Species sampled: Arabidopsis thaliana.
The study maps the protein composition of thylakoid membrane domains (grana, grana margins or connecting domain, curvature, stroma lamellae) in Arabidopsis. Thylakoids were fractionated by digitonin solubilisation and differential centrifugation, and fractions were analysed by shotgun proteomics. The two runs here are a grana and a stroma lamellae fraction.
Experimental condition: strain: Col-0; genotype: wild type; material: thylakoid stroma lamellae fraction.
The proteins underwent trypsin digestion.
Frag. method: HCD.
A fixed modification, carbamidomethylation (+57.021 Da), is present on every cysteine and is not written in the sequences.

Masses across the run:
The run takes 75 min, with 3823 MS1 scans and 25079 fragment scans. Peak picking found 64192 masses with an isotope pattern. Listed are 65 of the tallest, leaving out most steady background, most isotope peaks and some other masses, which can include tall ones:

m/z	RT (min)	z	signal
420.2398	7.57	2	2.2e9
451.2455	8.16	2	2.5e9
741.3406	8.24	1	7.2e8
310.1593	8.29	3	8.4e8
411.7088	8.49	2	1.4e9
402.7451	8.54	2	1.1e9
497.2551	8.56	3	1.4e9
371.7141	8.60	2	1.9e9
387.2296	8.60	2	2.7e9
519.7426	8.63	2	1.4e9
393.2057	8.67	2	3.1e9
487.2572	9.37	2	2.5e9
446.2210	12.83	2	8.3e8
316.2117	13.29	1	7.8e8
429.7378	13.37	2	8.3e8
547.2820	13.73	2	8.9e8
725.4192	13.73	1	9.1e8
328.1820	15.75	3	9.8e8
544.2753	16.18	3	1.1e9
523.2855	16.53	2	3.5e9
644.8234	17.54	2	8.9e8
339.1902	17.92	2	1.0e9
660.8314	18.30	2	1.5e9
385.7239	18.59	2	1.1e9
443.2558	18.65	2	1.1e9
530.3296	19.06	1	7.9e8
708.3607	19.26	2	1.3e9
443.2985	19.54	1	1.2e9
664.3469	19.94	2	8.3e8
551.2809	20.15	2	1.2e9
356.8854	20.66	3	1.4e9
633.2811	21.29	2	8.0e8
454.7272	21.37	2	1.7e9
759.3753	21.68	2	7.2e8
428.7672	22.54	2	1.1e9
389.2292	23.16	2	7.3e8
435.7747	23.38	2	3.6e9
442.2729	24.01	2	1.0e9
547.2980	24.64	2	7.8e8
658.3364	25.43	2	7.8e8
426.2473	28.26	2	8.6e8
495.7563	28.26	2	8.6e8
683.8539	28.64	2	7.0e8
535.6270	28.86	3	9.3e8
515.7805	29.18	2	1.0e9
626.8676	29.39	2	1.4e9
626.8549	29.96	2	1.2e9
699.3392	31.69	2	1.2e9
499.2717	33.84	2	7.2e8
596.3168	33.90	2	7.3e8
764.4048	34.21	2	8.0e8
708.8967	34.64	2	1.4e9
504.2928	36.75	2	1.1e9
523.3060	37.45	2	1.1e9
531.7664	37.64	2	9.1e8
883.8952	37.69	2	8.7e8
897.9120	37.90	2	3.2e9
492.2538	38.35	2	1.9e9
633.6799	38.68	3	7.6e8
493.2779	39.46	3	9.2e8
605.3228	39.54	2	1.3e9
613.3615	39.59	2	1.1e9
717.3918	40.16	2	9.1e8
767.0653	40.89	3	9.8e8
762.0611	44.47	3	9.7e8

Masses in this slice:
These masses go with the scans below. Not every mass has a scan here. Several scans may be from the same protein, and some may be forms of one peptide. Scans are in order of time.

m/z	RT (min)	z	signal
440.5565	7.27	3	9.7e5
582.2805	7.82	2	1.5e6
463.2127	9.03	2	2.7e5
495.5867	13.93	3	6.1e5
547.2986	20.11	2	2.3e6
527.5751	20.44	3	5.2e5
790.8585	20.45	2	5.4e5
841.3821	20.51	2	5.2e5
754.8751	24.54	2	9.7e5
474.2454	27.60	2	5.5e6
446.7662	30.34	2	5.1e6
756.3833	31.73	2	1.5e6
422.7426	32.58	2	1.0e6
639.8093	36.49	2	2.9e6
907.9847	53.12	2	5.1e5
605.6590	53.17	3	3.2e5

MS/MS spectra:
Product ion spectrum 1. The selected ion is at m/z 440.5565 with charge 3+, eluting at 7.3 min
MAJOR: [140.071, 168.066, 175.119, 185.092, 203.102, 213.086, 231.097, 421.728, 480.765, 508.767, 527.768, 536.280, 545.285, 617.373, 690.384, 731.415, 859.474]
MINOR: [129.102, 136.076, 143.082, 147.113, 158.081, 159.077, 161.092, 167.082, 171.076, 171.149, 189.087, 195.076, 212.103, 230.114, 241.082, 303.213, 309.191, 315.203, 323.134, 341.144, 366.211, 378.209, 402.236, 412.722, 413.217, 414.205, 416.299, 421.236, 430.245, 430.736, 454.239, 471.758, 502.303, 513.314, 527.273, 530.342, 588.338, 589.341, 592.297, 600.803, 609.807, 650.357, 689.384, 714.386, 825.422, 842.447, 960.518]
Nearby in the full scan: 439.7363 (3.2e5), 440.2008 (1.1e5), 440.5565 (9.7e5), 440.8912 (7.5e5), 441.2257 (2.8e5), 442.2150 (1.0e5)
Identified fragments: 175.119 y1, 203.102 a2, 212.103 int. TQ-H2O, 213.086 b2-H2O, 230.114 int. TQ, 231.097 b2, 303.213 y2, 309.191 y5^2+, 366.211 y6^2+, 416.299 y3, 421.236 y7-H2O^2+, 421.728 y7-NH3^2+, 430.245 y7^2+, 471.758 y8-H2O^2+, 480.765 y8^2+, 513.314 y4-NH3, 530.342 y4, 536.280 y9-H2O^2+, 545.285 y9^2+, 600.803 y10-H2O^2+, 609.807 y10^2+, 617.373 y5, 714.386 y6-NH3, 731.415 y6, 842.447 y7-NH3, 859.474 y7, 960.518 y8
Match: TEETQNSNLKR
Assignment confidence: very high
From: RRM domain-containing protein (AXX17_At2g31980, A0A178W0G5)

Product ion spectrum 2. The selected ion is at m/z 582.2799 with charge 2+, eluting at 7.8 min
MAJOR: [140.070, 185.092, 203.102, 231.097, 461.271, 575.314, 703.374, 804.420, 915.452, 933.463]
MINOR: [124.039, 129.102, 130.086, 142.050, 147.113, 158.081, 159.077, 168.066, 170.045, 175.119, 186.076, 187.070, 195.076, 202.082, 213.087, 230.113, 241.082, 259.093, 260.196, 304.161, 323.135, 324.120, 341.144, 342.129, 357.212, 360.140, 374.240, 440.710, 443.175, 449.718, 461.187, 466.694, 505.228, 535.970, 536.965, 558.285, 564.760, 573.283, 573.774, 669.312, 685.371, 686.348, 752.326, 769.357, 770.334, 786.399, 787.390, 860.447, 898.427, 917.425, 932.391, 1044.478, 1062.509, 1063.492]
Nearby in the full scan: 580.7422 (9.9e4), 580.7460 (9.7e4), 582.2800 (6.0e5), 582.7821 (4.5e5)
Compared with scan 1, the neutral mass is about 156.10 Da lighter. Recurring here: scan 1's b2. Shifted by that mass: scan 1's y2 to 147.113 (y1 here), y3 to 260.196 (y2 here), y4 to 374.240 (y3 here), y5 to 461.271 (y4 here), y6 to 575.314 (y5 here).
Identified fragments: 129.102 y1-H2O, 130.086 y1-NH3, 147.113 y1, 202.082 int. NS, 203.102 a2, 213.087 b2-H2O, 230.113 int. TQ, 231.097 b2, 241.082 int. EE-H2O, 259.093 int. EE, 260.196 y2, 342.129 b3-H2O, 357.212 y3-NH3, 360.140 b3, 374.240 y3, 443.175 b4-H2O, 461.187 b4, 461.271 y4, 558.285 y5-NH3, 575.314 y5, 686.348 y6-NH3, 703.374 y6, 787.390 y7-NH3, 804.420 y7, 915.452 y8-H2O, 933.463 y8, 1062.509 y9
Match: TEETQNSNLK
Assignment confidence: very high
From: RRM domain-containing protein (AXX17_At2g31980, A0A178W0G5)

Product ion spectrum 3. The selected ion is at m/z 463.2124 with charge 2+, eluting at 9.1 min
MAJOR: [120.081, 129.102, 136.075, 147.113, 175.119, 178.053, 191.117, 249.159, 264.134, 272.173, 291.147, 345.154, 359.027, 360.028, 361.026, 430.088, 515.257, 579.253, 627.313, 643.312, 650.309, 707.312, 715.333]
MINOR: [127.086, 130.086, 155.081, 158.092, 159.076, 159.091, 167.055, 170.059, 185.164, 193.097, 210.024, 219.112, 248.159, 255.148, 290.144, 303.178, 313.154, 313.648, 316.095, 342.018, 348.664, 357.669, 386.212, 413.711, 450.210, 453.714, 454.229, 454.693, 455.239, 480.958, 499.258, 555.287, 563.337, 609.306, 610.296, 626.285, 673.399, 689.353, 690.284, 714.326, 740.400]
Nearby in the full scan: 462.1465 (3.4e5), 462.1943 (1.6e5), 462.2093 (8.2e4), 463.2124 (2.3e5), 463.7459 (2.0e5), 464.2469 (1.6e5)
Identified fragments: 120.081 Imm-F, 158.092 y1-NH3, 175.119 y1, 191.117 a2, 219.112 b2, 303.178 y3, 345.154 y6-H2O^2+, 386.212 y4-CH4SO, 450.210 y4, 515.257 y5-CH4SO, 579.253 y5, 643.312 y6-CH4SO, 690.284 y6-NH3, 707.312 y6
Match: AFQEM(ox)GAR
Assignment confidence: very high
From: Probable inactive ATP-dependent zinc metalloprotease FTSHI 5, chloroplastic (FTSHI5, F4J3N2)

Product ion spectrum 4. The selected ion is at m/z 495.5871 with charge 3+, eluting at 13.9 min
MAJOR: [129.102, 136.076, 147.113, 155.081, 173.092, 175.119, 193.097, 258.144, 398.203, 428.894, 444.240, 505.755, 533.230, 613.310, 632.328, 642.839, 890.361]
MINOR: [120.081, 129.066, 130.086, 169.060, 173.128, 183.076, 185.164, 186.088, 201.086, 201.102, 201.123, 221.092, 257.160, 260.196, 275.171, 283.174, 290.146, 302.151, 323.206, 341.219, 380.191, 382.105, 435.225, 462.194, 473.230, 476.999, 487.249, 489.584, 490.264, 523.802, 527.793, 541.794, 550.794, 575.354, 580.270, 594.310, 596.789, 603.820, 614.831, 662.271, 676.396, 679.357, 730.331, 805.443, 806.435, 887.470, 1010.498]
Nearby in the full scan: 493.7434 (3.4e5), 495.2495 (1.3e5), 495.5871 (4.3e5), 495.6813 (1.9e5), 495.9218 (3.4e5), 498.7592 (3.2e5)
Identified fragments: 120.081 Imm-F, 129.102 y1-H2O, 130.086 y1-NH3, 147.113 y1, 173.092 a2, 183.076 b2-H2O, 201.086 b2, 257.160 y2-H2O, 258.144 y2-NH3, 275.171 y2, 283.174 int. PGK, 398.203 int. PGKD, 428.894 y11^3+, 444.240 y7^2+, 487.249 y4, 489.584 precursor-H2O^3+, 580.270 b6-H2O, 594.310 y10^2+, 596.789 b11-H2O^2+, 613.310 int. PFRPD, 642.839 y11^2+, 887.470 y7
Match: EAPGKDPFRPDQK
Assignment confidence: very high
From: Zeta-carotene desaturase, chloroplastic/chromoplastic (ZDS1, Q38893)

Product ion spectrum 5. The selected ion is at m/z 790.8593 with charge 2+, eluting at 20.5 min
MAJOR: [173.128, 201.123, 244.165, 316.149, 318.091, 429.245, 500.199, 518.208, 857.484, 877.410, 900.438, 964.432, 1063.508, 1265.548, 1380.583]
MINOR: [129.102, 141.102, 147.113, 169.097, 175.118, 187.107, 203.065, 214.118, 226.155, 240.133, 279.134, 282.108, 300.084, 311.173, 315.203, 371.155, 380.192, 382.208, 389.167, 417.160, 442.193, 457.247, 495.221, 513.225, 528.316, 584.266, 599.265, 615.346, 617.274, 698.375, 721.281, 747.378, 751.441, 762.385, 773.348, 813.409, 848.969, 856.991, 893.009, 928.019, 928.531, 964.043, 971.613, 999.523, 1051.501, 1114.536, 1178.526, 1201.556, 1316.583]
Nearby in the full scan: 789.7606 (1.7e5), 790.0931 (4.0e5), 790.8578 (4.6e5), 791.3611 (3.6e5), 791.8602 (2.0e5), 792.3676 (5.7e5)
Identified fragments: 129.102 y1-H2O, 141.102 int. AP-CO, 147.113 y1, 169.097 int. AP, 173.128 a2, 187.107 int. VS, 201.123 b2, 203.065 int. DS, 214.118 int. VN, 226.155 y2-H2O, 244.165 y2, 300.084 int. DSD-H2O, 315.203 y3, 316.149 b3, 318.091 int. DSD, 382.208 int. VNAP, 389.167 int. SDVS, 417.160 int. DSDV, 429.245 y4, 500.199 b5-H2O, 518.208 b5, 528.316 y5, 599.265 b6-H2O, 615.346 y6, 617.274 b6, 762.385 y7, 813.409 y8-CH4SO, 877.410 y8, 900.438 y9-CH4SO, 964.432 y9, 1063.508 y10, 1114.536 y11-CH4SO, 1178.526 y11, 1265.548 y12, 1380.583 y13
Match: SLDSDVSDM(ox)SVNAPK
Assignment confidence: very high
From: Zeta-carotene desaturase, chloroplastic/chromoplastic (ZDS1, Q38893)

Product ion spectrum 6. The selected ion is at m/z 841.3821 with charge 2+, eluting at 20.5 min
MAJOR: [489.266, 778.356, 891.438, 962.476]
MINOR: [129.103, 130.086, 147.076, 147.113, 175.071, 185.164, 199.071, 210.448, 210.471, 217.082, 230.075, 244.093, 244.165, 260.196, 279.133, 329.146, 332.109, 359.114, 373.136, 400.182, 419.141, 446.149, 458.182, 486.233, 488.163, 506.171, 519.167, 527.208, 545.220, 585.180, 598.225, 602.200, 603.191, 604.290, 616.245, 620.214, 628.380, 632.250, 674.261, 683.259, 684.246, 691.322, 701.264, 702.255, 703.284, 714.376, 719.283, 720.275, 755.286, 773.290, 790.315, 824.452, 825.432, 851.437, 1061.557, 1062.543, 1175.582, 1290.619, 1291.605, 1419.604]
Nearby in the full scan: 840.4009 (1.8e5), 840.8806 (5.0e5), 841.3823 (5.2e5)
Identified fragments: 129.103 y1-H2O, 130.086 y1-NH3, 147.076 a2, 147.113 y1, 175.071 b2, 199.071 int. SE-H2O, 217.082 int. SE, 230.075 int. DN, 244.093 b3-H2O, 260.196 y2, 329.146 int. DNV, 332.109 int. SED, 373.136 b4-H2O, 400.182 int. DNVA, 419.141 int. SSED, 446.149 int. SEDN, 488.163 b5-H2O, 489.266 y5, 506.171 b5, 602.200 b6-H2O, 603.191 b6-NH3, 604.290 y6, 620.214 b6, 691.322 y7, 701.264 b7-H2O, 702.255 b7-NH3, 719.283 b7, 773.290 b8-NH3, 778.356 y8, 790.315 b8, 891.438 y9, 962.476 y10, 1061.557 y11, 1175.582 y12, 1290.619 y13
Match: SSSEDNVAISSDGGDLK isolated at M+1
Assignment confidence: very high
From: Homer protein (AXX17_At4g27900, A0A178UWF6)

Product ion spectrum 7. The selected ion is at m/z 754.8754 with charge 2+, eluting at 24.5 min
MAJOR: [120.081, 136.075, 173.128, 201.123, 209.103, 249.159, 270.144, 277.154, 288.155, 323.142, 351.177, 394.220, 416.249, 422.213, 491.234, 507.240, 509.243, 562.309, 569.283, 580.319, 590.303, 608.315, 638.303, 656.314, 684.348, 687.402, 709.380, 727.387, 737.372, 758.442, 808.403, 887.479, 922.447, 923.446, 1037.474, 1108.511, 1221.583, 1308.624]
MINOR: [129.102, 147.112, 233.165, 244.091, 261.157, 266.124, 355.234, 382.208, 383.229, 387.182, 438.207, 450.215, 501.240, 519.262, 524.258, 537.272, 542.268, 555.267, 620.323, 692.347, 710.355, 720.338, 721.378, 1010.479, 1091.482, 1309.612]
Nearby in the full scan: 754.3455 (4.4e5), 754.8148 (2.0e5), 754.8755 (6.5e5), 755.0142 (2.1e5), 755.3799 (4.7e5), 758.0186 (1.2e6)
Identified fragments: 129.102 y1-H2O, 147.112 y1, 173.128 a2, 201.123 b2, 270.144 b3-H2O, 288.155 b3, 383.229 b4-H2O, 450.215 y4, 507.240 y5, 620.323 y6, 721.378 y7, 808.403 y8, 922.447 y9, 923.446 y9 isotope, 1037.474 y10, 1091.482 y11-NH3, 1108.511 y11, 1221.583 y12, 1308.624 y13
Match: SLSLADNSTIGSSEK
Assignment confidence: very high
From: Homer protein (AXX17_At4g27900, A0A178UWF6)

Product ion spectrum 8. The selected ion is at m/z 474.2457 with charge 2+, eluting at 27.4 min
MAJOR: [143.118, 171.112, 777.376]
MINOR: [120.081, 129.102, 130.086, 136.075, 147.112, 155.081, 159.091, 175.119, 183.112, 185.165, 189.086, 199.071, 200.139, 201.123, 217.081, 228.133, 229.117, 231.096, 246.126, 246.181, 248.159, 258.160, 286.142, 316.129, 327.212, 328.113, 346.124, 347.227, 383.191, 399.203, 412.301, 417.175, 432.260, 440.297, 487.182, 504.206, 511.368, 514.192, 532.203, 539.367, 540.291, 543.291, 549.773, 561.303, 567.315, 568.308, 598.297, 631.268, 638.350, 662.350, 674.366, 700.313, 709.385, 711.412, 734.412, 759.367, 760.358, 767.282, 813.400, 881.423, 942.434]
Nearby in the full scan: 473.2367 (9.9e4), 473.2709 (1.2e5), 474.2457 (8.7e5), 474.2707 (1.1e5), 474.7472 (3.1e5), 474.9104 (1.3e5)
Identified fragments: 129.102 y1-H2O, 130.086 y1-NH3, 143.118 a2, 147.112 y1, 159.091 Imm-W, 171.112 b2, 189.086 int. DT-CO, 199.071 int. DT-H2O, 201.123 int. ID-CO, 217.081 int. DT, 229.117 int. ID, 231.096 int. TE, 246.181 y2, 286.142 b3, 316.129 int. EW, 328.113 int. DTE-H2O, 346.124 int. DTE, 417.175 int. TEW, 432.260 y3, 532.203 int. DTEW, 543.291 y4-H2O, 561.303 y4, 662.350 y5, 759.367 y6-H2O, 777.376 y6
Match: GIDTEWVK
Assignment confidence: very high
From: Thylakoid lumenal 16.5 kDa protein, chloroplastic (At4g02530, O22773)

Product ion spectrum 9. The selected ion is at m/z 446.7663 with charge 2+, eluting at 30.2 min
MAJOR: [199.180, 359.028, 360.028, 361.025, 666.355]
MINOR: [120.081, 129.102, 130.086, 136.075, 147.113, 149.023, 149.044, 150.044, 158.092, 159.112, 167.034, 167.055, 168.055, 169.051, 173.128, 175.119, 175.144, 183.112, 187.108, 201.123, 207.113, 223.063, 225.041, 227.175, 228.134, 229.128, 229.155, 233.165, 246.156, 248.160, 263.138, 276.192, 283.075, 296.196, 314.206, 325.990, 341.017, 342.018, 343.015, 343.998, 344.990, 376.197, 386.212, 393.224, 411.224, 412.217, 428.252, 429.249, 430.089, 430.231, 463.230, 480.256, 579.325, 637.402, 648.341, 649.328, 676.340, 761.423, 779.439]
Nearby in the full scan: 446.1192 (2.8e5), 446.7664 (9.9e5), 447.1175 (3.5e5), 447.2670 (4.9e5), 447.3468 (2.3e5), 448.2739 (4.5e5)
Identified fragments: 120.081 Imm-F, 158.092 y1-NH3, 159.112 int. SV-CO, 173.128 int. IS-CO, 175.119 y1, 183.112 int. IS-H2O, 187.108 int. SV, 199.180 a2, 201.123 int. IS, 227.175 b2, 229.128 y2-NH3, 246.156 y2, 296.196 b3-H2O, 314.206 b3, 376.197 y3-NH3, 393.224 y3, 463.230 y4-NH3, 480.256 y4, 579.325 y5, 648.341 y6-H2O, 649.328 y6-NH3, 666.355 y6, 761.423 y7-H2O, 779.439 y7
Match: IISVSFAR
Assignment confidence: very high
From: RRM domain-containing protein (AXX17_At2g31980, A0A178W0G5)

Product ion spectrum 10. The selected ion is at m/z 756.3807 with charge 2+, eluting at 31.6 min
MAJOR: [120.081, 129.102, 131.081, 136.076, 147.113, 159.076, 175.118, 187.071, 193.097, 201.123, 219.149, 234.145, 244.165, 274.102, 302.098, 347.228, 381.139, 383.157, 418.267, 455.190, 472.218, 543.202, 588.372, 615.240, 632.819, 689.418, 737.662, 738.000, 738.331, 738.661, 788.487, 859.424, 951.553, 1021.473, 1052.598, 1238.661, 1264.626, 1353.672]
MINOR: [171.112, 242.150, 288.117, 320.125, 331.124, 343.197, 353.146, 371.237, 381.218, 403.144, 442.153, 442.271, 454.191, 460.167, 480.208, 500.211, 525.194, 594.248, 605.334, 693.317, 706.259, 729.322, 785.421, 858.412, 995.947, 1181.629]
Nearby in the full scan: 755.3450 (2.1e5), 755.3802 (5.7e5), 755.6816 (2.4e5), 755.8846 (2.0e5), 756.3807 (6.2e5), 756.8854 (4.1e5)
Identified fragments: 129.102 y1-H2O, 131.081 a2, 136.076 Imm-Y, 147.113 y1, 159.076 b2, 171.112 int. GL, 187.071 int. AD, 201.123 int. VT, 234.145 y2, 242.150 int. GLA, 274.102 b3, 288.117 int. GET, 302.098 int. DGE, 331.124 b4, 343.197 int. TGLA, 347.228 y3, 403.144 int. DGET, 418.267 y4, 442.153 b5-H2O, 460.167 b5, 543.202 b6-H2O, 588.372 y6, 689.418 y7, 788.487 y8, 951.553 y9, 1052.598 y10, 1238.661 y12
Match: SADGETYVTGLAISK
Assignment confidence: very high
From: Zeta-carotene desaturase, chloroplastic/chromoplastic (ZDS1, Q38893)

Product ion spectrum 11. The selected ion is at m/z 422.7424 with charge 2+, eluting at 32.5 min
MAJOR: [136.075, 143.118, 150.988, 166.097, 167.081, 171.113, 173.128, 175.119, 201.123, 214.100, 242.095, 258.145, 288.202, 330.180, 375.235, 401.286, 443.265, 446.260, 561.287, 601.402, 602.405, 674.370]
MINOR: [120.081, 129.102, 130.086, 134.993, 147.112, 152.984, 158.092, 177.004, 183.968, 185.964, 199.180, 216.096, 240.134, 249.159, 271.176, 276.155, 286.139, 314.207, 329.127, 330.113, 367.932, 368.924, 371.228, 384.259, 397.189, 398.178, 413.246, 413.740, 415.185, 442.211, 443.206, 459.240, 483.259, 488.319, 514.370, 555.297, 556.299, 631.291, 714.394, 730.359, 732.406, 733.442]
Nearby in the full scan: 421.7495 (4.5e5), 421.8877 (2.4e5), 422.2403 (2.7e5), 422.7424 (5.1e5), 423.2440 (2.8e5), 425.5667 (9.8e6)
Identified fragments: 129.102 y1-H2O, 130.086 y1-NH3, 143.118 a2, 147.112 y1, 171.113 b2, 258.145 y2-H2O, 276.155 y2, 286.139 int. LDG, 371.228 y3-H2O, 413.740 precursor-H2O^2+, 415.185 int. DGLE, 446.260 y4, 561.287 y5, 674.370 y6
Match: GLLDGLEK
Assignment confidence: very high
From: Homer protein (AXX17_At4g27900, A0A178UWF6)

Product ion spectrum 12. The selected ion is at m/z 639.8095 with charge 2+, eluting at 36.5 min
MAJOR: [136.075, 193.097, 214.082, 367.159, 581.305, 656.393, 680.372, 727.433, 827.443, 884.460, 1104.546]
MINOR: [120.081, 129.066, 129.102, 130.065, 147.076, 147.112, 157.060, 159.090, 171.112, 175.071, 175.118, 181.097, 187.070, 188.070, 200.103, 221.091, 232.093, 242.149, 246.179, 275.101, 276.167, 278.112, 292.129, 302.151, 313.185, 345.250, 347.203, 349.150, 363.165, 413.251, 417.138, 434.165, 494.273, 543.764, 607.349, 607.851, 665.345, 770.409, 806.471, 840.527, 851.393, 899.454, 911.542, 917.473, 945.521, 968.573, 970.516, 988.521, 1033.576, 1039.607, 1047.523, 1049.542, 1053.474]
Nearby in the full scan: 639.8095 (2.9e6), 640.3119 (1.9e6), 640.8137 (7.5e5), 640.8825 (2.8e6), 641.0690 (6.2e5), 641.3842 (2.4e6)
Identified fragments: 120.081 Imm-F, 136.075 Imm-Y, 147.076 a2, 157.060 b2-H2O, 175.071 b2, 175.118 y1, 193.097 int. GY-CO, 214.082 b3-H2O, 221.091 int. GY, 232.093 b3, 276.167 y2, 278.112 int. GYG, 347.203 y3, 434.165 b5-H2O, 494.273 y4, 581.305 y5, 680.372 y6, 827.443 y7, 884.460 y8, 1047.523 y9, 1104.546 y10
Match: SSGYGFVSFATR
Assignment confidence: very high
From: RRM domain-containing protein (AXX17_At2g31980, A0A178W0G5)

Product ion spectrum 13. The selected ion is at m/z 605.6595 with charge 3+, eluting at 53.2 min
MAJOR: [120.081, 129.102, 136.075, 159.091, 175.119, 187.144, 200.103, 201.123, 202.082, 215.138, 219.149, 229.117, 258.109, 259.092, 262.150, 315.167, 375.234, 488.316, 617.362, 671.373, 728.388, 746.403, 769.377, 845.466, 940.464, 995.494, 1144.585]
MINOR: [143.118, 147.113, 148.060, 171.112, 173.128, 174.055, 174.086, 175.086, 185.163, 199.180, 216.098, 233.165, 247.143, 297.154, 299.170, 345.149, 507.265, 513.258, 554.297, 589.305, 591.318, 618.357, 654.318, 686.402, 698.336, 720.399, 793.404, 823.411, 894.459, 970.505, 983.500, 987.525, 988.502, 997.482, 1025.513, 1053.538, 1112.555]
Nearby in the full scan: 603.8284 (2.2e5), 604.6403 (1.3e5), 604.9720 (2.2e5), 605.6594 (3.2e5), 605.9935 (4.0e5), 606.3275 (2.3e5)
Identified fragments: 174.086 a2, 175.119 y1, 202.082 b2, 262.150 y2, 297.154 b3-H2O, 315.167 b3, 375.234 y3, 488.316 y4, 554.297 b6-H2O, 617.362 y5, 671.373 b7, 728.388 b8, 746.403 y6, 845.466 y7, 970.505 b10, 1144.585 y10
Match: NSLSGIVGNQVEELLSR
Assignment confidence: very high
From: Homer protein (AXX17_At4g27900, A0A178UWF6)

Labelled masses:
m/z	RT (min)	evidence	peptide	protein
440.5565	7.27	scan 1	TEETQNSNLKR	RRM domain-containing protein (A0A178W0G5)
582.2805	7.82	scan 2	TEETQNSNLK	RRM domain-containing protein (A0A178W0G5)
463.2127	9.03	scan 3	AFQEM(ox)GAR	FTSHI5
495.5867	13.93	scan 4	EAPGKDPFRPDQK	ZDS1
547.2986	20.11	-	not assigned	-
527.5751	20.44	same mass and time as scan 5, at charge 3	SLDSDVSDM(ox)SVNAPK	ZDS1
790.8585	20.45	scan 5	SLDSDVSDM(ox)SVNAPK	ZDS1
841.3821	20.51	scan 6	SSSEDNVAISSDGGDLK isolated at M+1	Homer protein (A0A178UWF6)
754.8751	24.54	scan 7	SLSLADNSTIGSSEK	Homer protein (A0A178UWF6)
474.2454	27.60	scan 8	GIDTEWVK	At4g02530
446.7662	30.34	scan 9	IISVSFAR	RRM domain-containing protein (A0A178W0G5)
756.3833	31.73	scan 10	SADGETYVTGLAISK	ZDS1
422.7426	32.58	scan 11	GLLDGLEK	Homer protein (A0A178UWF6)
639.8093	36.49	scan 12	SSGYGFVSFATR	RRM domain-containing protein (A0A178W0G5)
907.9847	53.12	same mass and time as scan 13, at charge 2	NSLSGIVGNQVEELLSR	Homer protein (A0A178UWF6)
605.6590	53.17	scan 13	NSLSGIVGNQVEELLSR	Homer protein (A0A178UWF6)

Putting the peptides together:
- Scans 1, 2, 9 and 12: 4 peptides of RRM domain-containing protein (AXX17_At2g31980, A0A178W0G5). These scans cover residues 85-95, 164-171 and 235-246 of its 308 residues.
- Scans 4, 5 and 10: 3 peptides of Zeta-carotene desaturase, chloroplastic/chromoplastic (ZDS1, Q38893). These scans cover residues 28-42, 307-321 and 483-495 of its 558 residues.
- Scans 6, 7, 11 and 13: 4 peptides of Homer protein (AXX17_At4g27900, A0A178UWF6). These scans cover residues 46-79, 84-91 and 150-164 of its 308 residues.